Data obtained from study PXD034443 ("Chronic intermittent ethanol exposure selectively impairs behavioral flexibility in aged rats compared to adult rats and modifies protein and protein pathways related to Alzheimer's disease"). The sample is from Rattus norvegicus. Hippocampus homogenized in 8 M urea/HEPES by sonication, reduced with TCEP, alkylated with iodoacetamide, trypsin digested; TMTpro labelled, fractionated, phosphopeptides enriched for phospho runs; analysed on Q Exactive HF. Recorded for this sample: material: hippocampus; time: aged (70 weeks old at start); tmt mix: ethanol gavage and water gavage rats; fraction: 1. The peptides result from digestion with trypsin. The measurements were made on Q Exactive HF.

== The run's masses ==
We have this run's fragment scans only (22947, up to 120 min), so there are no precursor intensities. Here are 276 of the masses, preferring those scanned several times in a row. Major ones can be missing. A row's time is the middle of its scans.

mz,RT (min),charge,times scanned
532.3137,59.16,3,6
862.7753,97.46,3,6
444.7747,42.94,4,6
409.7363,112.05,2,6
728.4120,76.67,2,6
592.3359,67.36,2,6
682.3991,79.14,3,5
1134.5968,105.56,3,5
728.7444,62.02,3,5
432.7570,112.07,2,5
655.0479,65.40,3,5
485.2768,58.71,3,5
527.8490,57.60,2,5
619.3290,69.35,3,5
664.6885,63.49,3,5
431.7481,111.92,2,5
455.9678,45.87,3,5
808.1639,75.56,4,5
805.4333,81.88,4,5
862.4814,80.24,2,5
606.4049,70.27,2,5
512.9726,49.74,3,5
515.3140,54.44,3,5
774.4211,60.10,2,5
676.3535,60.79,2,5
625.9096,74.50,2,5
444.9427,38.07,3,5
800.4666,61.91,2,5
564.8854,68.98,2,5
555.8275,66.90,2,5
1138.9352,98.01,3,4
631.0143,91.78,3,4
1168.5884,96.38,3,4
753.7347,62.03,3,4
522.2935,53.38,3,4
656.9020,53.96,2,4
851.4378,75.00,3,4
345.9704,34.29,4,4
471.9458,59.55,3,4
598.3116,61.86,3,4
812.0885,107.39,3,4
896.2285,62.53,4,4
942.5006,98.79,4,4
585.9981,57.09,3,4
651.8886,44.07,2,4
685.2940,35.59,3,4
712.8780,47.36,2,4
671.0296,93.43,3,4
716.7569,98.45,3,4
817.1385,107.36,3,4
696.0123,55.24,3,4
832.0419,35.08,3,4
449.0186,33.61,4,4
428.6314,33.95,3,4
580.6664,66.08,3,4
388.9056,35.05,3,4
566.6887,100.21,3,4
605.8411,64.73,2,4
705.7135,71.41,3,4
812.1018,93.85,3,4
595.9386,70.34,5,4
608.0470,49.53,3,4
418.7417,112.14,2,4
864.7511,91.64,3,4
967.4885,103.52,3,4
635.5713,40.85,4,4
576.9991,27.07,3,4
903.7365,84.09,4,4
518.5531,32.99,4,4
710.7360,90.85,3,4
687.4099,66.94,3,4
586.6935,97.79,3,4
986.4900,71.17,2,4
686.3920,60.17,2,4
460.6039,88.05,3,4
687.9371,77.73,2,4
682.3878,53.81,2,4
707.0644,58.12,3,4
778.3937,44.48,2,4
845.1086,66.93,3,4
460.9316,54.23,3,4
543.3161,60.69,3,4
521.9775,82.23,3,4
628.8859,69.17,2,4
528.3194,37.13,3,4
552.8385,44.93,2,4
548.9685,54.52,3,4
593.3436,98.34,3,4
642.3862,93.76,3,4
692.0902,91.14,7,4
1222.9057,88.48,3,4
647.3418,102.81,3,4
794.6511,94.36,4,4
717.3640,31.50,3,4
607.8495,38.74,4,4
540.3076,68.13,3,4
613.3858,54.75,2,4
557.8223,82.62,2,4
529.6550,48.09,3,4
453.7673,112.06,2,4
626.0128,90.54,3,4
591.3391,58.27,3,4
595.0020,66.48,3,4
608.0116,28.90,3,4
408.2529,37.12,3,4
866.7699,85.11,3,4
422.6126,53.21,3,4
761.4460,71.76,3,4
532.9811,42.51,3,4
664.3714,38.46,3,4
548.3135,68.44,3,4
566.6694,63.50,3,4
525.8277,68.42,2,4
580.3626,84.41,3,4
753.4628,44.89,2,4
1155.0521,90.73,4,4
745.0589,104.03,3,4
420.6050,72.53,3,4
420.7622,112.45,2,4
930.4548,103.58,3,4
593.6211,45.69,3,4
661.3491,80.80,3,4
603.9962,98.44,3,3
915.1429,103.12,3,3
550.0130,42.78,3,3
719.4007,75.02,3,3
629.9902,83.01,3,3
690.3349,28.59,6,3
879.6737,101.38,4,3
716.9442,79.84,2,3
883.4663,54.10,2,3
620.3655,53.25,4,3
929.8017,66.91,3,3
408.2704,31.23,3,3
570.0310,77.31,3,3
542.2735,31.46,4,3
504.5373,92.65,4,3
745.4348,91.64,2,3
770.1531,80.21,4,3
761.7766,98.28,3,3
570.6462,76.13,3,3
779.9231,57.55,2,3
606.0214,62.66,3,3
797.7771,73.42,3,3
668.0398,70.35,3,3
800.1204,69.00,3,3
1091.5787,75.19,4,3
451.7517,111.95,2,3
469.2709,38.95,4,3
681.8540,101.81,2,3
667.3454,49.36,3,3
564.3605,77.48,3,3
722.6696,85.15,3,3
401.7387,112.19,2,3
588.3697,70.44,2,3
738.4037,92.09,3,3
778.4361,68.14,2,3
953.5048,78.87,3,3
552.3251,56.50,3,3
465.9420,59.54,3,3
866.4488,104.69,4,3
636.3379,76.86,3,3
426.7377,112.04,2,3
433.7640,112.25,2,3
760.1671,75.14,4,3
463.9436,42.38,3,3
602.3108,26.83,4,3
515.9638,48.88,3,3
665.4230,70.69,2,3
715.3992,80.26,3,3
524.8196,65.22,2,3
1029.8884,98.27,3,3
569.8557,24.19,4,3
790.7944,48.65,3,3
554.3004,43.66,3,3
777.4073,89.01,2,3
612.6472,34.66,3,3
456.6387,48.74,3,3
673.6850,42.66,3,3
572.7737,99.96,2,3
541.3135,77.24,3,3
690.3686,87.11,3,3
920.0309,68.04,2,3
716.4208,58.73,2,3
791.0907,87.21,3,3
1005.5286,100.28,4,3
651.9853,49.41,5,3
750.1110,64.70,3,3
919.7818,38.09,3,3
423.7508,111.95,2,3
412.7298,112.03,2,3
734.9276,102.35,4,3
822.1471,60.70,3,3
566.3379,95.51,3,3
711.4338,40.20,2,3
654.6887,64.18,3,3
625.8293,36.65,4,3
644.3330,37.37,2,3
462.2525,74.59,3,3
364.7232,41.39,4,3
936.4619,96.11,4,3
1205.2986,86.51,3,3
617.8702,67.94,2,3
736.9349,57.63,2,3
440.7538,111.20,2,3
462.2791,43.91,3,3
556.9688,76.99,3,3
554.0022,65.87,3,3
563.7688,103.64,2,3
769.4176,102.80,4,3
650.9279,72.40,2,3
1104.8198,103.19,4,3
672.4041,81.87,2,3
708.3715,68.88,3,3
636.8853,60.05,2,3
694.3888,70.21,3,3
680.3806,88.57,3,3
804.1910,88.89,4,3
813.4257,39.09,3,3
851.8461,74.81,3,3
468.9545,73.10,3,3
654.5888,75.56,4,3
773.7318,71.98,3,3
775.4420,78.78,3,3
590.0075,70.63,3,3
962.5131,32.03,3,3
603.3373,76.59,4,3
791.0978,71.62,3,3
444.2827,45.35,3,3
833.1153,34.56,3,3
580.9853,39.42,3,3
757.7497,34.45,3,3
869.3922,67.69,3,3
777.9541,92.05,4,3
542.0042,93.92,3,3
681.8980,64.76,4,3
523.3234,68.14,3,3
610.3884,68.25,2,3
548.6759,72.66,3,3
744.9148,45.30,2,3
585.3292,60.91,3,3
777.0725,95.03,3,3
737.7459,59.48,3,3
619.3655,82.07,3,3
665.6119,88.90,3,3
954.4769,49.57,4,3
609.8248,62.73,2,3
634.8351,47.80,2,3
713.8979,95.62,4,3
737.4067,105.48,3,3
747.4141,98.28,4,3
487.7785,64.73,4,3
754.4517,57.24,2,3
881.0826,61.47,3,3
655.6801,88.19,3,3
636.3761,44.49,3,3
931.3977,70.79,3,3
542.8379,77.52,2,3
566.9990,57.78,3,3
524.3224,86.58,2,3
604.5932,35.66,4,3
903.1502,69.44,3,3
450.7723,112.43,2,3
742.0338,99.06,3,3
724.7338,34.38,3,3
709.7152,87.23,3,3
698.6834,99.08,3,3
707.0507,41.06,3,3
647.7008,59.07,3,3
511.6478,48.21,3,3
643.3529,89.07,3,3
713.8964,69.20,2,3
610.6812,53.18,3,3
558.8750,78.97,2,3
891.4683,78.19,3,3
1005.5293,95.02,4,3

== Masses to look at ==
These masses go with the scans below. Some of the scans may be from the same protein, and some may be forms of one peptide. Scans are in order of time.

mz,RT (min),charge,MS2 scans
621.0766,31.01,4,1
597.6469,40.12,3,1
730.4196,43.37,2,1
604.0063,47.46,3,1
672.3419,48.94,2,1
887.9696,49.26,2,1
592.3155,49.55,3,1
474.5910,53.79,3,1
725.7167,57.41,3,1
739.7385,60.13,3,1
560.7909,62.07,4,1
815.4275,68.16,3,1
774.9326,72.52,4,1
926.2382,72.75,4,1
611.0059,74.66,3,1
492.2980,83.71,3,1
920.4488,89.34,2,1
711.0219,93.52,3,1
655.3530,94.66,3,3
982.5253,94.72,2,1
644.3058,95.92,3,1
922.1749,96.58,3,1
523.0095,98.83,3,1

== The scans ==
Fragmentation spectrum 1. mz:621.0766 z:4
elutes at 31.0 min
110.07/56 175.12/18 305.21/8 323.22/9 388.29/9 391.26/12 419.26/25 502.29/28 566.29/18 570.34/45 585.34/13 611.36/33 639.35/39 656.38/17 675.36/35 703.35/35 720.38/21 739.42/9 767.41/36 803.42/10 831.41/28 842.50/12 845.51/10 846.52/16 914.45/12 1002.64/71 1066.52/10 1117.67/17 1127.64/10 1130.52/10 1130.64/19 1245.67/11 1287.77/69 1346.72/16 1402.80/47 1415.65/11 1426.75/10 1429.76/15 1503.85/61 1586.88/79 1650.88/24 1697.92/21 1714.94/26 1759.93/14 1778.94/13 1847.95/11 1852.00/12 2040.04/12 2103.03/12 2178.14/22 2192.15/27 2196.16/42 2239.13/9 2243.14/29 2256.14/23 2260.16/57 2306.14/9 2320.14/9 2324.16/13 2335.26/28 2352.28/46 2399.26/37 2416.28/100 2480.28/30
Assigned peaks:
* 175.12 = y1
* 570.34 = y5
* 1002.64 = y6
* 1117.67 = y7
* 1287.77 = y9
* 1402.80 = y10
* 1503.85 = y11
* 1650.88 = y12
* 1778.94 = y13
* 419.26 = b1
* 566.29 = b2
* 703.35 = b3
* 831.41 = b4
* 1586.88 = y12-CH4SO
* 1714.94 = y13-CH4SO
* 1852.00 = y14-CH4SO
* 502.29 = b2-CH4SO
* 639.35 = b3-CH4SO
* 767.41 = b4-CH4SO
* 914.45 = b5-CH4SO
* 1130.52 = b7-CH4SO
* 1415.65 = b10-CH4SO
* 1847.95 = b11-CH4SO
* 391.26 = a1
* 675.36 = a3
* 803.42 = a4
* 110.07 = imm. H
* 305.21 = tag ion
Proposed sequence: (+304.21)-NM(+15.99)HQM(+15.99)TDGLDK(+304.21)PGQIR [high, 99%]
Protein: Sodium- and chloride-dependent GABA transporter 1 (Slc6a1, P23978)

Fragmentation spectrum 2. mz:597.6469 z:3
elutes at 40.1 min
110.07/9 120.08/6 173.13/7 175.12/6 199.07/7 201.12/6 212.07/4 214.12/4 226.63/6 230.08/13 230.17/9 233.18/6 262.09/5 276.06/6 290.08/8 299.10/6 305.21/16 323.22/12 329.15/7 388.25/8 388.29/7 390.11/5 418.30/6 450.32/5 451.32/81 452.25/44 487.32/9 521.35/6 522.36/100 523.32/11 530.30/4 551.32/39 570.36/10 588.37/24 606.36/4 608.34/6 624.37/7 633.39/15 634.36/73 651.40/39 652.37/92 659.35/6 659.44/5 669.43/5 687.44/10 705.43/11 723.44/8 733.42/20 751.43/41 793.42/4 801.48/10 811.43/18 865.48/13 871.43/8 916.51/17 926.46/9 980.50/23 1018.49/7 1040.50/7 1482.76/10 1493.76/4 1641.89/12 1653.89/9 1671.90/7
Assigned peaks:
* 451.32 = y1
* 522.36 = y2
* 651.40 = y3
* 811.43 = y4
* 926.46 = y5
* 1040.50 = y6
* 452.25 = b1
* 551.32 = b2
* 652.37 = b3
* 751.43 = b4
* 865.48 = b5
* 980.50 = b6
* 633.39 = y3-H2O
* 793.42 = y4-H2O
* 487.32 = b2-CH4SO
* 588.37 = b3-CH4SO
* 634.36 = b3-H2O
* 687.44 = b4-CH4SO
* 733.42 = b4-H2O
* 801.48 = b5-CH4SO
* 916.51 = b6-CH4SO
* 523.32 = a2
* 624.37 = a3
* 723.44 = a4
* 173.13 = internal VT-CO
* 201.12 = internal VT
* 214.12 = internal VN
* 230.08 = internal ND
* 262.09 = internal C(+57.02)E-CO
* 276.06 = internal DC(+57.02)
* 290.08 = internal C(+57.02)E
* 329.15 = internal VND
* 390.11 = internal NDC(+57.02)
* 305.21 = tag ion
Proposed sequence: (+304.21)-M(+15.99)VTVNDC(+57.02)EAK(+304.21) [high, 99%]
Protein: Sodium- and chloride-dependent GABA transporter 3 (Slc6a11, P31647)

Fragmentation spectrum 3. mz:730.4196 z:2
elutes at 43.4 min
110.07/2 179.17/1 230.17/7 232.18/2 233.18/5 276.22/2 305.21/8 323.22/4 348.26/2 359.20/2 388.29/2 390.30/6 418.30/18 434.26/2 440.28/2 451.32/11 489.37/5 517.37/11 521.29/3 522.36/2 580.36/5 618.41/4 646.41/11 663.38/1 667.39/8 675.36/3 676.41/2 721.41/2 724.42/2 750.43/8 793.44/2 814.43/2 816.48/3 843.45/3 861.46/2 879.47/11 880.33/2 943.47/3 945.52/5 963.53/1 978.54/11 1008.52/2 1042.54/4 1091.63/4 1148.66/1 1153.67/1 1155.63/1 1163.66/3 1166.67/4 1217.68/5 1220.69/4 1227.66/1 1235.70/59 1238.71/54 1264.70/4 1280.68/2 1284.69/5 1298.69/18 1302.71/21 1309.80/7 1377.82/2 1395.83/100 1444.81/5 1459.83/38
Assigned peaks:
* 451.32 = y1
* 580.36 = y2
* 667.39 = y3
* 814.43 = y4
* 943.47 = y5
* 1042.54 = y6
* 418.30 = b1
* 517.37 = b2
* 646.41 = b3
* 793.44 = b4
* 750.43 = y4-CH4SO
* 879.47 = y5-CH4SO
* 978.54 = y6-CH4SO
* 816.48 = b5-CH4SO
* 945.52 = b6-CH4SO
* 390.30 = a1
* 489.37 = a2
* 618.41 = a3
* 721.41 = p-H2O²⁺
* 1459.83 = p
* 305.21 = tag ion
Proposed sequence: (+304.21)-LVEM(+15.99)SEK(+304.21) [high, 99%]
Protein: Sodium/calcium exchanger 1 (Slc8a1, Q01728) (or a close relative)

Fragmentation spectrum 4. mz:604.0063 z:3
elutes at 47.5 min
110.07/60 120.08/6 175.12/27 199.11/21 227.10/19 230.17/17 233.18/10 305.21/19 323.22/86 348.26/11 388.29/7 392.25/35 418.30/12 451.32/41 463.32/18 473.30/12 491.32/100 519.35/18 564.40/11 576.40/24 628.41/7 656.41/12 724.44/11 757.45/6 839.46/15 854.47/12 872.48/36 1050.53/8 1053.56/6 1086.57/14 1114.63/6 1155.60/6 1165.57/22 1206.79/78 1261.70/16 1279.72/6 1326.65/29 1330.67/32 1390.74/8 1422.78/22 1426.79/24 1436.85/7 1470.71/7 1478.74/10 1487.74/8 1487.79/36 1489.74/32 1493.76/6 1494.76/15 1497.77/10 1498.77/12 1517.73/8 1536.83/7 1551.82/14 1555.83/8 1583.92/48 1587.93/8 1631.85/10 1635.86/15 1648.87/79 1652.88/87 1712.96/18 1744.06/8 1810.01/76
Assigned peaks:
* 451.32 = y1
* 564.40 = y2
* 724.44 = y3
* 839.46 = y4
* 1053.56 = y6
* 418.30 = b1
* 519.35 = b2
* 656.41 = b3
* 757.45 = b4
* 872.48 = b5
* 1086.57 = b7
* 854.47 = b5-H2O
* 628.41 = a3
* 1810.01 = p
* 110.07 = imm. H
* 305.21 = tag ion
Proposed sequence: (+304.21)-ITHTDVDC(+57.02)LK(+304.21) [high, 99%]
Protein: G1/S-specific cyclin-D2 (Ccnd2, Q04827)

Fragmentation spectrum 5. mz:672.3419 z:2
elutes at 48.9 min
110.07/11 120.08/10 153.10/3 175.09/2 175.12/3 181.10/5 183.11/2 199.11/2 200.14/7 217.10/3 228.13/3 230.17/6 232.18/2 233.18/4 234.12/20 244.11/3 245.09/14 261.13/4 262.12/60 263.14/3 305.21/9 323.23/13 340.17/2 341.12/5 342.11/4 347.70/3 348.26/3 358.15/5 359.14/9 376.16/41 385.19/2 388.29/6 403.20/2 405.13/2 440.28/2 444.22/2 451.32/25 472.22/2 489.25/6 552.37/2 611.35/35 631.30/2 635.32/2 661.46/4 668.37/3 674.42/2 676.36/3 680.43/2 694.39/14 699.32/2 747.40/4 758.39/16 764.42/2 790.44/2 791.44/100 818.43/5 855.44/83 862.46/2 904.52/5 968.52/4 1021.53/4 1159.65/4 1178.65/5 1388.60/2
Assigned peaks:
* 451.32 = y1
* 611.35 = y2
* 758.39 = y3
* 855.44 = y4
* 968.52 = y5
* 262.12 = b2
* 376.16 = b3
* 489.25 = b4
* 694.39 = y3-CH4SO
* 791.44 = y4-CH4SO
* 904.52 = y5-CH4SO
* 244.11 = b2-H2O
* 245.09 = b2-NH3
* 358.15 = b3-H2O
* 359.14 = b3-NH3
* 472.22 = b4-NH3
* 234.12 = a2
* 200.14 = internal NL-CO
* 228.13 = internal NL
* 405.13 = internal PM(+15.99)C(+57.02)
* 120.08 = imm. F
* 305.21 = tag ion
Proposed sequence: NFNLPM(+15.99)C(+57.02)K(+304.21) [high, 99%]
Protein: Succinyl-CoA:3-ketoacid coenzyme A transferase 1, mitochondrial (Oxct1, B2GV06)

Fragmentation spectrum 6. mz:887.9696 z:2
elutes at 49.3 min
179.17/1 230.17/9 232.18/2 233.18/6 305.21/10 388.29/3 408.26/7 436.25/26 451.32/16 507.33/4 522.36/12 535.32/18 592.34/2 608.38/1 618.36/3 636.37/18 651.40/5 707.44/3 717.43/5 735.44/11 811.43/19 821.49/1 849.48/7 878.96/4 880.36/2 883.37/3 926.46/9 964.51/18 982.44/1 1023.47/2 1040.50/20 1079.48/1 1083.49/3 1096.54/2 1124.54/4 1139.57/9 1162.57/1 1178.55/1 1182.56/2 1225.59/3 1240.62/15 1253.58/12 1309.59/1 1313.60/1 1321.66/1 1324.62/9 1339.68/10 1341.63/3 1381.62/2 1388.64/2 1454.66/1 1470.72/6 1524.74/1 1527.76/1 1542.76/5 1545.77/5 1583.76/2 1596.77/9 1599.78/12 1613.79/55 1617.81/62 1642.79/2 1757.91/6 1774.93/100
Against scan 2, the neutral mass is about 15.99 Da lighter. Recurring here: that scan's y1, y2, y3, y4, y5 and y6. Moved by the same mass: scan 2's b1 to 436.25, b2 to 535.32, b3 to 636.37, b4 to 735.44, b5 to 849.48.
Assigned peaks:
* 451.32 = y1
* 522.36 = y2
* 651.40 = y3
* 811.43 = y4
* 926.46 = y5
* 1040.50 = y6
* 1139.57 = y7
* 1240.62 = y8
* 1339.68 = y9
* 436.25 = b1
* 535.32 = b2
* 636.37 = b3
* 735.44 = b4
* 849.48 = b5
* 964.51 = b6
* 1124.54 = b7
* 1253.58 = b8
* 1324.62 = b9
* 1023.47 = y6-NH3
* 1321.66 = y9-H2O
* 618.36 = b3-H2O
* 717.43 = b4-H2O
* 408.26 = a1
* 507.33 = a2
* 608.38 = a3
* 707.44 = a4
* 821.49 = a5
* 1096.54 = a7
* 1225.59 = a8
* 878.96 = p-H2O²⁺
* 1774.93 = p
* 305.21 = tag ion
Proposed sequence: (+304.21)-MVTVNDC(+57.02)EAK(+304.21) [high, 99%]
Protein: Sodium- and chloride-dependent GABA transporter 3 (Slc6a11, P31647)

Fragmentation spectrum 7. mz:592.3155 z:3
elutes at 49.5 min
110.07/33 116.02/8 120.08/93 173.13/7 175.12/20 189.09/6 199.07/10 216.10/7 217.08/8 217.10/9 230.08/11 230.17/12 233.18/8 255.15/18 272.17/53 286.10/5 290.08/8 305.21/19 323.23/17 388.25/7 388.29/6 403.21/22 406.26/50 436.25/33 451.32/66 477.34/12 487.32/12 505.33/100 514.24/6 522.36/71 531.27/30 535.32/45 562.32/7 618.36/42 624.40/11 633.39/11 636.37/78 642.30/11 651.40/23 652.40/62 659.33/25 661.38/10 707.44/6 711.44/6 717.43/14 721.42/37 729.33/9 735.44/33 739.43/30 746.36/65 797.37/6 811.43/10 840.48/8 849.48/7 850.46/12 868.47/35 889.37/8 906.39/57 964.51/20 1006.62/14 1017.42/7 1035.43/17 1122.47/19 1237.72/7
The same neutral mass as scan 6, at another charge and at about the same time. The peaks in common include that scan's b3, b4, b5, b6, y1, y2, y3 and y4.
Assigned peaks:
* 451.32 = y1
* 522.36 = y2
* 651.40 = y3
* 811.43 = y4
* 436.25 = b1
* 535.32 = b2
* 636.37 = b3
* 735.44 = b4
* 849.48 = b5
* 964.51 = b6
* 505.33 = y2-NH3
* 633.39 = y3-H2O
* 618.36 = b3-H2O
* 717.43 = b4-H2O
* 707.44 = a4
* 305.21 = tag ion
Proposed sequence: (+304.21)-MVTVNDC(+57.02)EAK(+304.21) [high, 99%]
Protein: Sodium- and chloride-dependent GABA transporter 3 (Slc6a11, P31647)

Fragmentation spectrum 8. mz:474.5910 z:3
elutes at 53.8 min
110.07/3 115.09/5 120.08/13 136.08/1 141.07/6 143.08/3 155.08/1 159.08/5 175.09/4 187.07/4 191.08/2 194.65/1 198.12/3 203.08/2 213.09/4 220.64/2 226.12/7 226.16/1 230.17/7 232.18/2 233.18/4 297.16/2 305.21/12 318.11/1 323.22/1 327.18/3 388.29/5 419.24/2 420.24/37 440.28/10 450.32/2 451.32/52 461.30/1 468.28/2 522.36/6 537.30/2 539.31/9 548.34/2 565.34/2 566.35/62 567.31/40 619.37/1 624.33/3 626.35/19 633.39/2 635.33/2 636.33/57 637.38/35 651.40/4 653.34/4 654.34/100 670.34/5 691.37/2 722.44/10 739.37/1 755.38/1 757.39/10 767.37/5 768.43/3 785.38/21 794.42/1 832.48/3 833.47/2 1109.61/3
Assigned peaks:
* 451.32 = y1
* 226.16 = y1²⁺
* 566.35 = y2
* 637.38 = y3
* 768.43 = y4
* 420.24 = b1
* 567.31 = b2
* 654.34 = b3
* 785.38 = b4
* 548.34 = y2-H2O
* 619.37 = y3-H2O
* 636.33 = b3-H2O
* 767.37 = b4-H2O
* 539.31 = a2
* 626.35 = a3
* 757.39 = a4
* 159.08 = internal AD-CO
* 175.09 = internal MA-CO
* 187.07 = internal AD
* 203.08 = internal MA
* 318.11 = internal MAD
* 120.08 = imm. F
* 305.21 = tag ion
Proposed sequence: (+304.21)-DFSMADK(+304.21) [high, 99%]
Protein: Coatomer subunit beta' (Copb2, O35142)

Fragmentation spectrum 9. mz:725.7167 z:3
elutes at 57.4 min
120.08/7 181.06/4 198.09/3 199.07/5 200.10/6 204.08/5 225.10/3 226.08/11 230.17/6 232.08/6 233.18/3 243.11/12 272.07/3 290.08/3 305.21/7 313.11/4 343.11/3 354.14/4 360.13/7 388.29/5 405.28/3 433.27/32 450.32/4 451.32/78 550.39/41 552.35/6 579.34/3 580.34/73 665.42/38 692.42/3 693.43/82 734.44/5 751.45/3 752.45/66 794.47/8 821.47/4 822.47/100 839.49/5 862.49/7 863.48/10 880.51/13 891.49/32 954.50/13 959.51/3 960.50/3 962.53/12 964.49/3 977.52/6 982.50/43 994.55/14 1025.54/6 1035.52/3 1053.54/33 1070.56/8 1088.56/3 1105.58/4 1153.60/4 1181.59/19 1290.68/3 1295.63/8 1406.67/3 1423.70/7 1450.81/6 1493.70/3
Assigned peaks:
* 451.32 = y1
* 550.39 = y2
* 665.42 = y3
* 752.45 = y4
* 880.51 = y5
* 994.55 = y6
* 433.27 = b1
* 580.34 = b2
* 693.43 = b3
* 822.47 = b4
* 982.50 = b5
* 1053.54 = b6
* 1181.59 = b7
* 1295.63 = b8
* 1423.70 = b9
* 734.44 = y4-H2O
* 862.49 = y5-H2O
* 863.48 = y5-NH3
* 977.52 = y6-NH3
* 1105.58 = y7-NH3
* 964.49 = b5-H2O
* 1035.52 = b6-H2O
* 1406.67 = b9-NH3
* 1493.70 = b10-NH3
* 405.28 = a1
* 552.35 = a2
* 794.47 = a4
* 954.50 = a5
* 1025.54 = a6
* 1153.60 = a7
* 200.10 = internal AQ
* 204.08 = internal C(+57.02)A-CO
* 232.08 = internal C(+57.02)A
* 243.11 = internal QN
* 272.07 = internal EC(+57.02)-H2O
* 290.08 = internal EC(+57.02)
* 360.13 = internal C(+57.02)AQ
* 120.08 = imm. F
* 305.21 = tag ion
Proposed sequence: (+304.21)-QFLEC(+57.02)AQNQSDVK(+304.21) [high, 99%]
Protein: RCG21454 (Zbed5, A6J0P3)

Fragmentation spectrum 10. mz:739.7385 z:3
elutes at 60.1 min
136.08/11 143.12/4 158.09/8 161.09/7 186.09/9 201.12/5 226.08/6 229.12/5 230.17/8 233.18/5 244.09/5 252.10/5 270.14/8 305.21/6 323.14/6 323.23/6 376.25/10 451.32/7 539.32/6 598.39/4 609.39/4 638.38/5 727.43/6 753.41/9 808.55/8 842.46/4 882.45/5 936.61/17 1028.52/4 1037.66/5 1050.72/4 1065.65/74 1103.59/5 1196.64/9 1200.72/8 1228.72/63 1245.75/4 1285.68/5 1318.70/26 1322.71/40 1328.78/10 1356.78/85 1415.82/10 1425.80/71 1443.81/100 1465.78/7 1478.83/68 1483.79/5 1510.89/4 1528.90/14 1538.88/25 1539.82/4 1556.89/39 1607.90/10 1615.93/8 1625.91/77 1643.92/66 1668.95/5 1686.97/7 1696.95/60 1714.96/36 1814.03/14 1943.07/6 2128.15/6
Assigned peaks:
* 161.09 = y2
* 376.25 = b1
* 808.55 = b2
* 936.61 = b3
* 1065.65 = b4
* 1228.72 = b5
* 1356.78 = b6
* 1443.81 = b7
* 1556.89 = b8
* 1643.92 = b9
* 1714.96 = b10
* 1814.03 = b11
* 1943.07 = b12
* 2128.15 = b14
* 1425.80 = b7-H2O
* 1538.88 = b8-H2O
* 1625.91 = b9-H2O
* 1696.95 = b10-H2O
* 1037.66 = a4
* 1200.72 = a5
* 1328.78 = a6
* 1415.82 = a7
* 1528.90 = a8
* 1615.93 = a9
* 1686.97 = a10
* 158.09 = internal NA-CO
* 186.09 = internal NA
* 201.12 = internal SL
* 226.08 = internal EN-H2O
* 229.12 = internal VE
* 244.09 = internal EN
* 136.08 = imm. Y
* 305.21 = tag ion
Proposed sequence: (+304.21)-AK(+304.21)QEYQSLSAVENAA [high, 99%]
Protein: Small ribosomal subunit protein mS27 (Mrps27, D4A3E8)

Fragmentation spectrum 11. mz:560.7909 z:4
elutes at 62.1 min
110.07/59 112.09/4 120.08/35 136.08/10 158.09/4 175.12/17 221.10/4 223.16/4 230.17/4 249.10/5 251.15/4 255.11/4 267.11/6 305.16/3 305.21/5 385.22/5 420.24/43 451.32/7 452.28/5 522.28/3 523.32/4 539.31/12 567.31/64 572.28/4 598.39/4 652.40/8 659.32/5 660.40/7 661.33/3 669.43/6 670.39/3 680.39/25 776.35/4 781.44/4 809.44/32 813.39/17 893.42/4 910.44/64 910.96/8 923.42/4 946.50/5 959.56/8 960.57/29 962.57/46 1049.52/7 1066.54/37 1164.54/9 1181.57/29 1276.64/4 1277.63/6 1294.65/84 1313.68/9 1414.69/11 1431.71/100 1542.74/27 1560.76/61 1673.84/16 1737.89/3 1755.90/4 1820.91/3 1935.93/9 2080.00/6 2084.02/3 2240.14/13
Assigned peaks:
* 175.12 = y1
* 572.28 = y4
* 659.32 = y5
* 813.39 = y7
* 910.44 = y8
* 1066.54 = y9
* 1181.57 = y10
* 1294.65 = y11
* 1431.71 = y12
* 1560.76 = y13
* 1673.84 = y14
* 1820.91 = y15
* 910.96 = y15²⁺
* 420.24 = b1
* 567.31 = b2
* 680.39 = b3
* 809.44 = b4
* 946.50 = b5
* 1755.90 = b13
* 158.09 = y1-NH3
* 305.16 = y2-NH3
* 893.42 = y8-NH3
* 1049.52 = y9-NH3
* 1164.54 = y10-NH3
* 1276.64 = y11-H2O
* 1277.63 = y11-NH3
* 1414.69 = y12-NH3
* 1542.74 = y13-H2O
* 1313.68 = b8-NH3
* 1737.89 = b13-H2O
* 539.31 = a2
* 652.40 = a3
* 781.44 = a4
* 2240.14 = p
* 223.16 = internal HL-CO
* 249.10 = internal EH-H2O
* 251.15 = internal HL
* 267.11 = internal EH
* 385.22 = internal LDR
* 522.28 = internal HLDR
* 110.07 = imm. H
* 112.09 = imm. R-NH3
* 120.08 = imm. F
* 136.08 = imm. Y
* 305.21 = tag ion
Proposed sequence: (+304.21)-DFIEHLDRPPGSSYFR [high, 99%]
Protein: Rab-like protein 6 (Rabl6, A6JT87)

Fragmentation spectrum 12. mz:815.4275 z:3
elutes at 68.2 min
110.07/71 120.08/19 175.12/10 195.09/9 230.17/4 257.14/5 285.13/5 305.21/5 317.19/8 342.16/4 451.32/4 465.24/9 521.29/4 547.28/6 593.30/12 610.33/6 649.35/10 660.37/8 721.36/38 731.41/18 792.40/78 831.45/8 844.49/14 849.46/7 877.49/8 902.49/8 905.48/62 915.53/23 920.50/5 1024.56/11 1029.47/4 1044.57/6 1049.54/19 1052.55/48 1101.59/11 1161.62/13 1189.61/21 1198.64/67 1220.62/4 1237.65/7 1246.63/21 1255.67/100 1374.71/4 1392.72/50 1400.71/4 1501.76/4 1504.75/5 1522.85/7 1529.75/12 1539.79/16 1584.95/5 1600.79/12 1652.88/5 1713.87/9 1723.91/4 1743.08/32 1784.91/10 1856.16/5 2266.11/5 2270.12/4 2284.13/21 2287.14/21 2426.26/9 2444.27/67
Assigned peaks:
* 175.12 = y1
* 317.19 = y3
* 547.28 = y5
* 660.37 = y6
* 731.41 = y7
* 844.49 = y8
* 915.53 = y9
* 1044.57 = y10
* 1101.59 = y11
* 1198.64 = y12
* 1255.67 = y13
* 1392.72 = y14
* 1539.79 = y15
* 1652.88 = y16
* 1723.91 = y17
* 465.24 = b1
* 593.30 = b2
* 721.36 = b3
* 792.40 = b4
* 905.48 = b5
* 1052.55 = b6
* 1189.61 = b7
* 1246.63 = b8
* 1400.71 = b10
* 1529.75 = b11
* 1600.79 = b12
* 1713.87 = b13
* 1784.91 = b14
* 1237.65 = y13-H2O
* 1374.71 = y14-H2O
* 877.49 = a5
* 1024.56 = a6
* 1161.62 = a7
* 1501.76 = a11
* 2444.27 = p
* 195.09 = internal HG
* 257.14 = internal FH-CO
* 285.13 = internal FH
* 342.16 = internal FHG
* 110.07 = imm. H
* 120.08 = imm. F
* 305.21 = tag ion
Proposed sequence: (+304.21)-C(+57.02)QQALFHGPGEALALTEAAR [high, 99%]
Protein: 40-kDa huntingtin-associated protein (F8a1, M0RDU0)

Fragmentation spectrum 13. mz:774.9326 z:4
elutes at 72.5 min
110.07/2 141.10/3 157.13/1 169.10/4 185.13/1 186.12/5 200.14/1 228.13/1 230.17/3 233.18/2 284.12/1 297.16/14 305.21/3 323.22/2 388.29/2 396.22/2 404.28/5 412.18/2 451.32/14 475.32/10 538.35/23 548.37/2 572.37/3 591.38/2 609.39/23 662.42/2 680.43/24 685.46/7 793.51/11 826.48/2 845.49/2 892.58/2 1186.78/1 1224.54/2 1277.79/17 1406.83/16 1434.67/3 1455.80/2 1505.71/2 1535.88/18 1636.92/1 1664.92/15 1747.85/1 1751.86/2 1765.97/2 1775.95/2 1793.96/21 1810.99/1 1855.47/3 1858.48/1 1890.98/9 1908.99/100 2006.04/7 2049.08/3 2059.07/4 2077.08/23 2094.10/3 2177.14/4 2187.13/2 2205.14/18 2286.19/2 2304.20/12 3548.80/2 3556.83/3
Assigned peaks:
* 451.32 = y1
* 538.35 = y2
* 609.39 = y3
* 680.43 = y4
* 793.51 = y5
* 892.58 = y6
* 404.28 = b1
* 475.32 = b2
* 572.37 = b3
* 685.46 = b4
* 845.49 = b5
* 1277.79 = b6
* 1406.83 = b7
* 1535.88 = b8
* 1664.92 = b9
* 1793.96 = b10
* 1908.99 = b11
* 2006.04 = b12
* 2077.08 = b13
* 2205.14 = b14
* 2304.20 = b15
* 591.38 = y3-H2O
* 662.42 = y4-H2O
* 1775.95 = b10-H2O
* 1890.98 = b11-H2O
* 2059.07 = b13-H2O
* 2187.13 = b14-H2O
* 2286.19 = b15-H2O
* 1636.92 = a9
* 1765.97 = a10
* 2049.08 = a13
* 2177.14 = a14
* 141.10 = internal AP-CO
* 157.13 = internal LA-CO
* 169.10 = internal AP
* 185.13 = internal LA
* 200.14 = internal QV-CO
* 228.13 = internal QV
* 284.12 = internal DPA
* 297.16 = internal PAQ
* 396.22 = internal PAQV
* 412.18 = internal DPAQ
* 305.21 = tag ion
Proposed sequence: (+304.21)-VAPLC(+57.02)K(+304.21)EEEEDPAQVLAASK(+304.21) [high, 99%]
Protein: Ubiquitin carboxyl-terminal hydrolase (Mindy2, A0ABK0M6W4)

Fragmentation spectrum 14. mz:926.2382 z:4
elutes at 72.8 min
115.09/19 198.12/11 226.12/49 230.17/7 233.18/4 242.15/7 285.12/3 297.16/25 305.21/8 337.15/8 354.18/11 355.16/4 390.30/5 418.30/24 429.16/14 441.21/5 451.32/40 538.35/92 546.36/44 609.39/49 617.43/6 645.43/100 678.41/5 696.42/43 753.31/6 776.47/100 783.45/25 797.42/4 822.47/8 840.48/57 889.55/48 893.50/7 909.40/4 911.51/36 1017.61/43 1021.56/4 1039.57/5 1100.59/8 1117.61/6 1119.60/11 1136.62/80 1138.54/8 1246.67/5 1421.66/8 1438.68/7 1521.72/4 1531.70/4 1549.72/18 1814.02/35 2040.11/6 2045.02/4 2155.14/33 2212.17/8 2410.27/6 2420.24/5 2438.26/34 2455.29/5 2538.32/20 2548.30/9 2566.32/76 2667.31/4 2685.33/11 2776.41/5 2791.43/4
Assigned peaks:
* 451.32 = y1
* 538.35 = y2
* 609.39 = y3
* 696.42 = y4
* 783.45 = y5
* 840.48 = y6
* 911.51 = y7
* 1039.57 = y8
* 1136.62 = y9
* 2045.02 = y17
* 2685.33 = y23
* 418.30 = b1
* 546.36 = b2
* 645.43 = b3
* 776.47 = b4
* 889.55 = b5
* 1017.61 = b6
* 1814.02 = b13
* 2040.11 = b15
* 2155.14 = b16
* 2212.17 = b17
* 2438.26 = b19
* 2566.32 = b20
* 2791.43 = b22
* 678.41 = y4-H2O
* 822.47 = y6-H2O
* 893.50 = y7-H2O
* 1021.56 = y8-H2O
* 1119.60 = y9-NH3
* 1246.67 = y10-H2O
* 2667.31 = y23-H2O
* 2420.24 = b19-H2O
* 2548.30 = b20-H2O
* 390.30 = a1
* 617.43 = a3
* 2410.27 = a19
* 2538.32 = a20
* 198.12 = internal QP-CO
* 226.12 = internal QP
* 242.15 = internal IQ
* 297.16 = internal PQA
* 337.15 = internal PEQ-H2O
* 354.18 = internal QPQ
* 355.16 = internal PEQ
* 429.16 = internal PSED
* 441.21 = internal PQAGS
* 305.21 = tag ion
Proposed sequence: (+304.21)-LQVMIQPSEDIVRPEN(+0.98)GPEQPQAGSSASK(+304.21) [fairly high, 95%]
Protein: Sodium- and chloride-dependent GABA transporter 1 (Slc6a1, P23978)

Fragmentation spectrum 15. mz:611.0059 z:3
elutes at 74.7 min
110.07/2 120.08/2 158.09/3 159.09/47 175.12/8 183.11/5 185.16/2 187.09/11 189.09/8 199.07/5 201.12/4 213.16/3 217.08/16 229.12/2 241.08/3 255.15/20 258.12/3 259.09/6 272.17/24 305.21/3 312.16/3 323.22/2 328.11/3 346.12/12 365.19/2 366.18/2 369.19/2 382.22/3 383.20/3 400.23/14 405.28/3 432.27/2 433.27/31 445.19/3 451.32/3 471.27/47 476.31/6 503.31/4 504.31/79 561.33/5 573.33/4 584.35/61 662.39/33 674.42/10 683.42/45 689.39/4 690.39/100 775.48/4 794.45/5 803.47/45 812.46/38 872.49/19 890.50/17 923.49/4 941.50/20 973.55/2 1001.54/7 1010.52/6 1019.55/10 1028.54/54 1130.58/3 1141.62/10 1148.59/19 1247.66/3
Assigned peaks:
* 175.12 = y1
* 272.17 = y2
* 400.23 = y3
* 471.27 = y4
* 584.35 = y5
* 683.42 = y6
* 812.46 = y7
* 941.50 = y8
* 1028.54 = y9
* 1141.62 = y10
* 433.27 = b1
* 504.31 = b2
* 690.39 = b3
* 803.47 = b4
* 890.50 = b5
* 1019.55 = b6
* 1148.59 = b7
* 1247.66 = b8
* 158.09 = y1-NH3
* 255.15 = y2-NH3
* 382.22 = y3-H2O
* 383.20 = y3-NH3
* 794.45 = y7-H2O
* 923.49 = y8-H2O
* 1010.52 = y9-H2O
* 872.49 = b5-H2O
* 1001.54 = b6-H2O
* 1130.58 = b7-H2O
* 405.28 = a1
* 476.31 = a2
* 662.39 = a3
* 775.48 = a4
* 183.11 = internal LS-H2O
* 185.16 = internal VL-CO
* 189.09 = internal SE-CO
* 199.07 = internal SE-H2O
* 201.12 = internal LS
* 213.16 = internal VL
* 217.08 = internal SE
* 229.12 = internal EV
* 241.08 = internal EE-H2O
* 258.12 = internal AW
* 259.09 = internal EE
* 328.11 = internal SEE-H2O
* 346.12 = internal SEE
* 445.19 = internal SEEV
* 159.09 = imm. W
* 305.21 = tag ion
Proposed sequence: (+304.21)-QAWLSEEVLAQPR [high, 99%]
Protein: Regulator of G-protein signaling 14 (Rgs14, O08773)

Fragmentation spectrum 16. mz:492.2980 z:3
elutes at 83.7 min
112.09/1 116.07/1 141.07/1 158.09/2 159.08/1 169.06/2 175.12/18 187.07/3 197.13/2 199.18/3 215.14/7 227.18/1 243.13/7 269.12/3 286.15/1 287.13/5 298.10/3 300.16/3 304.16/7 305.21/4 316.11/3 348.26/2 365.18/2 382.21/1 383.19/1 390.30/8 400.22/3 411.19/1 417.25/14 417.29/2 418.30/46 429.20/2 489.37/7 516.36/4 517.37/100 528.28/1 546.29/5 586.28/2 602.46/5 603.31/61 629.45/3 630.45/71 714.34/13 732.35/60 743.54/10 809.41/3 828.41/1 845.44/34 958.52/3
Assigned peaks:
* 175.12 = y1
* 304.16 = y2
* 417.25 = y3
* 546.29 = y4
* 603.31 = y5
* 732.35 = y6
* 845.44 = y7
* 958.52 = y8
* 418.30 = b1
* 517.37 = b2
* 630.45 = b3
* 743.54 = b4
* 158.09 = y1-NH3
* 286.15 = y2-H2O
* 287.13 = y2-NH3
* 400.22 = y3-NH3
* 528.28 = y4-H2O
* 586.28 = y5-NH3
* 714.34 = y6-H2O
* 828.41 = y7-NH3
* 390.30 = a1
* 489.37 = a2
* 602.46 = a3
* 159.08 = internal EG-CO
* 169.06 = internal EG-H2O
* 187.07 = internal EG
* 199.18 = internal IL-CO
* 215.14 = internal LE-CO
* 227.18 = internal IL
* 243.13 = internal LE
* 298.10 = internal EGE-H2O
* 300.16 = internal LEG
* 316.11 = internal EGE
* 429.20 = internal LEGE
* 112.09 = imm. R-NH3
* 305.21 = tag ion
Proposed sequence: (+304.21)-LVILEGELER [high, 99%]
Protein: Tropomyosin beta chain (Tpm2, P58775) (or a close relative)

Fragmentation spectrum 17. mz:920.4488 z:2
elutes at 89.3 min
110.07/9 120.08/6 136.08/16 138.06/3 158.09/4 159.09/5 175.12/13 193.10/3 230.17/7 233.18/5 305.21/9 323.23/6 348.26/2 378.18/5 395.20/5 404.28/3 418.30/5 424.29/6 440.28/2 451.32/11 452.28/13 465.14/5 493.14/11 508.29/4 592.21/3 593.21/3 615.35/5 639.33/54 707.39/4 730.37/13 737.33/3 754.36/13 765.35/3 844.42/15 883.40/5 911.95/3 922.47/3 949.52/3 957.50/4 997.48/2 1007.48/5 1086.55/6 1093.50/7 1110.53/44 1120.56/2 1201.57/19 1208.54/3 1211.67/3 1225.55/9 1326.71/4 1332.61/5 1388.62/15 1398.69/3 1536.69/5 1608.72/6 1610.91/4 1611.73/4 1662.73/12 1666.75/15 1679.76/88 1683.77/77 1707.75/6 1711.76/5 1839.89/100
Assigned peaks:
* 175.12 = y1
* 395.20 = y3
* 508.29 = y4
* 639.33 = y5
* 754.36 = y6
* 883.40 = y7
* 1110.53 = y9
* 1225.55 = y10
* 1388.62 = y11
* 452.28 = b1
* 615.35 = b2
* 730.37 = b3
* 844.42 = b4
* 957.50 = b5
* 1086.55 = b6
* 1201.57 = b7
* 1332.61 = b8
* 158.09 = y1-NH3
* 378.18 = y3-NH3
* 737.33 = y6-NH3
* 1093.50 = y9-NH3
* 1208.54 = y10-NH3
* 424.29 = a1
* 1839.89 = p
* 120.08 = imm. F
* 136.08 = imm. Y
* 305.21 = tag ion
Proposed sequence: (+304.21)-FYDNIEDMIGYR [high, 99%]
Protein: Sodium- and chloride-dependent GABA transporter 3 (Slc6a11, P31647)

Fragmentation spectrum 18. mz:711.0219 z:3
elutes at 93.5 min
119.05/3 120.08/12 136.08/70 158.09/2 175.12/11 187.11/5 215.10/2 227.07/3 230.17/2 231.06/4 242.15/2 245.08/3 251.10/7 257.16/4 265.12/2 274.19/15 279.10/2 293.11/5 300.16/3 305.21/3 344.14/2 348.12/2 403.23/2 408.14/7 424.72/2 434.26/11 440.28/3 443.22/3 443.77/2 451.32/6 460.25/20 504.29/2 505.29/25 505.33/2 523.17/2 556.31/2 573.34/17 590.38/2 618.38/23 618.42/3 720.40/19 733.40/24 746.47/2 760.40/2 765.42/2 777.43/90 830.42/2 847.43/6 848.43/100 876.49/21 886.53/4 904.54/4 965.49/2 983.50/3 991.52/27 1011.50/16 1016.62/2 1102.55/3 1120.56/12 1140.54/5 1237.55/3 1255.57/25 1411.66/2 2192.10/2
Assigned peaks:
* 175.12 = y1
* 274.19 = y2
* 403.23 = y3
* 460.25 = y4
* 573.34 = y5
* 720.40 = y6
* 777.43 = y7
* 876.49 = y8
* 991.52 = y9
* 1120.56 = y10
* 434.26 = b1
* 505.29 = b2
* 618.38 = b3
* 733.40 = b4
* 848.43 = b5
* 1011.50 = b6
* 1140.54 = b7
* 1255.57 = b8
* 1411.66 = b10
* 158.09 = y1-NH3
* 257.16 = y2-NH3
* 443.22 = y4-NH3
* 556.31 = y5-NH3
* 760.40 = y7-NH3
* 1102.55 = y10-H2O
* 830.42 = b5-H2O
* 1237.55 = b8-H2O
* 590.38 = a3
* 983.50 = a6
* 187.11 = internal DV-CO
* 215.10 = internal DV
* 227.07 = internal ED-H2O
* 231.06 = internal DD
* 245.08 = internal ED
* 251.10 = internal DY-CO
* 265.12 = internal YE-CO
* 279.10 = internal DY
* 293.11 = internal YE
* 300.16 = internal ALD
* 344.14 = internal LDD
* 408.14 = internal DYE
* 523.17 = internal DDYE
* 120.08 = imm. F
* 136.08 = imm. Y
* 305.21 = tag ion
Proposed sequence: (+304.21)-EALDDYEDVGFIGEVR [high, 99%]
Protein: Dickkopf-related protein 3 (Dkk3, A6I857)

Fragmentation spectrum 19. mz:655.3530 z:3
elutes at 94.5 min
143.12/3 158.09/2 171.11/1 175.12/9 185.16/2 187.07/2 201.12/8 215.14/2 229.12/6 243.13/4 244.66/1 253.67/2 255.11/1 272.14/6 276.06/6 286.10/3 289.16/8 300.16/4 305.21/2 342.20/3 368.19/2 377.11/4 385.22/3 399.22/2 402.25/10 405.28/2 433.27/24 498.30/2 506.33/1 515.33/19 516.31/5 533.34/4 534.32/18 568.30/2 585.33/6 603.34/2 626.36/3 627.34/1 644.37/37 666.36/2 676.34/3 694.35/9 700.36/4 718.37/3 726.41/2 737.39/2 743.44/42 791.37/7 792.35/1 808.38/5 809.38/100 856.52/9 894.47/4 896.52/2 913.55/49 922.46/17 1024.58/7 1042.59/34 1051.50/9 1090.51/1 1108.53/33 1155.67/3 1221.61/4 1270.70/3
Assigned peaks:
* 175.12 = y1
* 289.16 = y2
* 402.25 = y3
* 515.33 = y4
* 644.37 = y5
* 743.44 = y6
* 856.52 = y7
* 913.55 = y8
* 1042.59 = y9
* 1155.67 = y10
* 1270.70 = y11
* 433.27 = b1
* 534.32 = b2
* 694.35 = b3
* 809.38 = b4
* 922.46 = b5
* 1051.50 = b6
* 1108.53 = b7
* 1221.61 = b8
* 158.09 = y1-NH3
* 272.14 = y2-NH3
* 385.22 = y3-NH3
* 498.30 = y4-NH3
* 626.36 = y5-H2O
* 627.34 = y5-NH3
* 726.41 = y6-NH3
* 896.52 = y8-NH3
* 1024.58 = y9-H2O
* 516.31 = b2-H2O
* 676.34 = b3-H2O
* 791.37 = b4-H2O
* 792.35 = b4-NH3
* 1090.51 = b7-H2O
* 405.28 = a1
* 506.33 = a2
* 666.36 = a3
* 894.47 = a5
* 143.12 = internal GL-CO
* 171.11 = internal GL
* 187.07 = internal EG
* 201.12 = internal DI-CO
* 215.14 = internal IE-CO
* 229.12 = internal DI
* 243.13 = internal IE
* 276.06 = internal C(+57.02)D
* 300.16 = internal IEG
* 342.20 = internal LVE
* 377.11 = internal TC(+57.02)D
* 399.22 = internal EGLV
* 305.21 = tag ion
Proposed sequence: (+304.21)-QTC(+57.02)DIEGLVELLNR [high, 99%]
Protein: Regulator of G-protein signaling 14 (Rgs14, O08773)

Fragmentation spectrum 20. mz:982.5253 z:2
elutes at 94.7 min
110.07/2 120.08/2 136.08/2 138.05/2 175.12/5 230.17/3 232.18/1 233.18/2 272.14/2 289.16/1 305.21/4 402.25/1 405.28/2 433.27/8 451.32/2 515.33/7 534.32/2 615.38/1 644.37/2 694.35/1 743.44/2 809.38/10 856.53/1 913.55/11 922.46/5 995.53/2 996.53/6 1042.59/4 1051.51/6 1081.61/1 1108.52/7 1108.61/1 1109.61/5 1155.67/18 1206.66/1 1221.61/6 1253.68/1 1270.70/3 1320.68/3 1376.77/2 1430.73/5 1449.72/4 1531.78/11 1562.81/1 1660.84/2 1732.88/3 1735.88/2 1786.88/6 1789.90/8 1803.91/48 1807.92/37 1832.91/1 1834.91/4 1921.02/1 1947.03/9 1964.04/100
The same neutral mass as scan 19, at another charge and at about the same time. Recurring here: that scan's y4, y5, y6, y7, y8, y9, y10 and y11.
Assigned peaks:
* 175.12 = y1
* 289.16 = y2
* 402.25 = y3
* 515.33 = y4
* 644.37 = y5
* 743.44 = y6
* 856.53 = y7
* 913.55 = y8
* 1042.59 = y9
* 1155.67 = y10
* 1270.70 = y11
* 1430.73 = y12
* 1531.78 = y13
* 433.27 = b1
* 534.32 = b2
* 694.35 = b3
* 809.38 = b4
* 922.46 = b5
* 1051.51 = b6
* 1108.52 = b7
* 1221.61 = b8
* 1320.68 = b9
* 1449.72 = b10
* 1562.81 = b11
* 272.14 = y2-NH3
* 1253.68 = y11-NH3
* 405.28 = a1
* 1964.04 = p
* 305.21 = tag ion
Proposed sequence: (+304.21)-QTC(+57.02)DIEGLVELLNR [high, 99%]
Protein: Regulator of G-protein signaling 14 (Rgs14, O08773)

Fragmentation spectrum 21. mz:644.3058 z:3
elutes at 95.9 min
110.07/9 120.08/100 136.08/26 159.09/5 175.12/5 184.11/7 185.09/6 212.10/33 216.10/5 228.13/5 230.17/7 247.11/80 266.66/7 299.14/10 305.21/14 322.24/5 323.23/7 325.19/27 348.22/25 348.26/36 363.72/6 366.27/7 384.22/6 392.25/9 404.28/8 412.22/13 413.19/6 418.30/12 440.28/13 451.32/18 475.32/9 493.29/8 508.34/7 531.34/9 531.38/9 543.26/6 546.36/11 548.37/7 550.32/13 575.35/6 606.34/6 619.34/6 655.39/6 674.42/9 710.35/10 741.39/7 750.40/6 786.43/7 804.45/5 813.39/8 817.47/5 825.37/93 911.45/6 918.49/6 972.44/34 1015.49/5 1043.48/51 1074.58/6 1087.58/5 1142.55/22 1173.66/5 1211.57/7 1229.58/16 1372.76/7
Assigned peaks:
* 247.11 = y2
* 392.25 = b1
* 493.29 = b2
* 550.32 = b3
* 710.35 = b4
* 825.37 = b5
* 972.44 = b6
* 1043.48 = b7
* 1142.55 = b8
* 1229.58 = b9
* 1211.57 = b9-H2O
* 1015.49 = a7
* 184.11 = internal PN-CO
* 185.09 = internal SP
* 212.10 = internal PN
* 228.13 = internal NL
* 299.14 = internal SPN
* 325.19 = internal PNL
* 412.22 = internal SPNL
* 120.08 = imm. F
* 305.21 = tag ion
Proposed sequence: (+304.21)-STGC(+57.02)DFAVSPNLMPM [high, 99%]
Protein: Succinyl-CoA:3-ketoacid coenzyme A transferase 1, mitochondrial (Oxct1, B2GV06)

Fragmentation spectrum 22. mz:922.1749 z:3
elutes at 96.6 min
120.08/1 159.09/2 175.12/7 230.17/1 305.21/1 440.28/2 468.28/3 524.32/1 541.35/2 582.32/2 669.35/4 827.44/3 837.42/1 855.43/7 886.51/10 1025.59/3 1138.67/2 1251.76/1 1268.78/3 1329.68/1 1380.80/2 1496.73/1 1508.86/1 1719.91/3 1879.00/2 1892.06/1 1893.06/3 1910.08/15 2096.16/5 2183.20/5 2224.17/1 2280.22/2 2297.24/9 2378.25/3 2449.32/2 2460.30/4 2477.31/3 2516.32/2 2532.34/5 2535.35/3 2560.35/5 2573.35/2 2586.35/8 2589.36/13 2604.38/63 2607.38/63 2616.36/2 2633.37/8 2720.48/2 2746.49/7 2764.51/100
Assigned peaks:
* 175.12 = y1
* 541.35 = y5
* 886.51 = y8
* 1268.78 = y11
* 1910.08 = y17
* 2096.16 = y18
* 2183.20 = y19
* 2297.24 = y20
* 468.28 = b1
* 582.32 = b2
* 669.35 = b3
* 855.43 = b4
* 1496.73 = b10
* 1879.00 = b13
* 2224.17 = b16
* 2378.25 = b18
* 2477.31 = b19
* 524.32 = y5-NH3
* 1025.59 = y9-NH3
* 1138.67 = y10-NH3
* 1251.76 = y11-NH3
* 1380.80 = y12-NH3
* 1508.86 = y13-NH3
* 1892.06 = y17-H2O
* 1893.06 = y17-NH3
* 2280.22 = y20-NH3
* 837.42 = b4-H2O
* 2460.30 = b19-NH3
* 2573.35 = b20-NH3
* 440.28 = a1
* 827.44 = a4
* 2449.32 = a19
* 2764.51 = p
* 120.08 = imm. F
* 159.09 = imm. W
* 305.21 = tag ion
Proposed sequence: (+304.21)-YNSWPSSLQELLRPTFPGVIR [high, 99%]
Protein: UDP-glucose:glycoprotein glucosyltransferase 1 (Uggt1, Q9JLA3)

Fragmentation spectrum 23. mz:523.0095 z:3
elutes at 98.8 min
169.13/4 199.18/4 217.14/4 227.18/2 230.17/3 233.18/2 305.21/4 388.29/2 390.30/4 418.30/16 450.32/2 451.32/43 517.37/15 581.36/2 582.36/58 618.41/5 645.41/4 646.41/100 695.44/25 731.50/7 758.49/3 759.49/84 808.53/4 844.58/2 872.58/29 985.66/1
Assigned peaks:
* 451.32 = y1
* 582.36 = y2
* 695.44 = y3
* 808.53 = y4
* 418.30 = b1
* 517.37 = b2
* 646.41 = b3
* 759.49 = b4
* 872.58 = b5
* 985.66 = b6
* 390.30 = a1
* 618.41 = a3
* 731.50 = a4
* 844.58 = a5
* 199.18 = internal IL-CO
* 227.18 = internal IL
* 305.21 = tag ion
Proposed sequence: (+304.21)-IVEILLMK(+304.21) [high, 99%]
Protein: RNA binding motif protein, X-linked-like-1 (Rbmxl1, D4AE41) (or a close relative)

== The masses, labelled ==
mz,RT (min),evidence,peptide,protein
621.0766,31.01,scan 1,(+304.21)-NM(+15.99)HQM(+15.99)TDGLDK(+304.21)PGQIR,Slc6a1
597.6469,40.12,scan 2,(+304.21)-M(+15.99)VTVNDC(+57.02)EAK(+304.21),Slc6a11
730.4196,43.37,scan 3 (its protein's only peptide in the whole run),(+304.21)-LVEM(+15.99)SEK(+304.21),Slc8a1 (or a close relative) (rests on one peptide)
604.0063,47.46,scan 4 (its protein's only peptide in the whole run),(+304.21)-ITHTDVDC(+57.02)LK(+304.21),Ccnd2 (rests on one peptide)
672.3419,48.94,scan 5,NFNLPM(+15.99)C(+57.02)K(+304.21),Oxct1
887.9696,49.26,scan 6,(+304.21)-MVTVNDC(+57.02)EAK(+304.21),Slc6a11
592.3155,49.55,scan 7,(+304.21)-MVTVNDC(+57.02)EAK(+304.21),Slc6a11
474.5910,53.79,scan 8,(+304.21)-DFSMADK(+304.21),Copb2
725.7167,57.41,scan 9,(+304.21)-QFLEC(+57.02)AQNQSDVK(+304.21),Zbed5
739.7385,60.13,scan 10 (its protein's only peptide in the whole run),(+304.21)-AK(+304.21)QEYQSLSAVENAA,Mrps27 (rests on one peptide)
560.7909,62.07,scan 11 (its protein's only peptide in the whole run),(+304.21)-DFIEHLDRPPGSSYFR,Rabl6 (rests on one peptide)
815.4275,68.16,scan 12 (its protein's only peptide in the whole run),(+304.21)-C(+57.02)QQALFHGPGEALALTEAAR,F8a1 (rests on one peptide)
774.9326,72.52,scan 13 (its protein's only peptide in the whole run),(+304.21)-VAPLC(+57.02)K(+304.21)EEEEDPAQVLAASK(+304.21),Mindy2 (rests on one peptide)
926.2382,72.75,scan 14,(+304.21)-LQVMIQPSEDIVRPEN(+0.98)GPEQPQAGSSASK(+304.21),Slc6a1
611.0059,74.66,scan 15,(+304.21)-QAWLSEEVLAQPR,Rgs14
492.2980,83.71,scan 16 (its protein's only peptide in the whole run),(+304.21)-LVILEGELER,Tpm2 (or a close relative) (rests on one peptide)
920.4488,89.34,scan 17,(+304.21)-FYDNIEDMIGYR,Slc6a11
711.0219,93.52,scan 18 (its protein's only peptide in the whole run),(+304.21)-EALDDYEDVGFIGEVR,Dkk3 (rests on one peptide)
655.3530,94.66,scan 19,(+304.21)-QTC(+57.02)DIEGLVELLNR,Rgs14
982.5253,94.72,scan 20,(+304.21)-QTC(+57.02)DIEGLVELLNR,Rgs14
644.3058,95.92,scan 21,(+304.21)-STGC(+57.02)DFAVSPNLMPM,Oxct1
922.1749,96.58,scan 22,(+304.21)-YNSWPSSLQELLRPTFPGVIR,Uggt1
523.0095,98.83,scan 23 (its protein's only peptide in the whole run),(+304.21)-IVEILLMK(+304.21),Rbmxl1 (or a close relative) (rests on one peptide)

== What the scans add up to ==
- Scans 1 and 14: 2 peptides of Sodium- and chloride-dependent GABA transporter 1 (Slc6a1, P23978). These scans cover residues 196-211 and 567-595 of its 599 residues.
- Scans 2, 6, 7 and 17: 2 peptides of Sodium- and chloride-dependent GABA transporter 3 (Slc6a11, P31647). These scans cover residues 491-502 and 601-610 of its 627 residues.
- Scans 5 and 21: 2 peptides of Succinyl-CoA:3-ketoacid coenzyme A transferase 1, mitochondrial (Oxct1, B2GV06). These scans cover residues 229-236 and 501-515 of its 520 residues.
- Scans 15, 19 and 20: 2 peptides of Regulator of G-protein signaling 14 (Rgs14, O08773). These scans cover residues 139-151 and 493-506 of its 544 residues.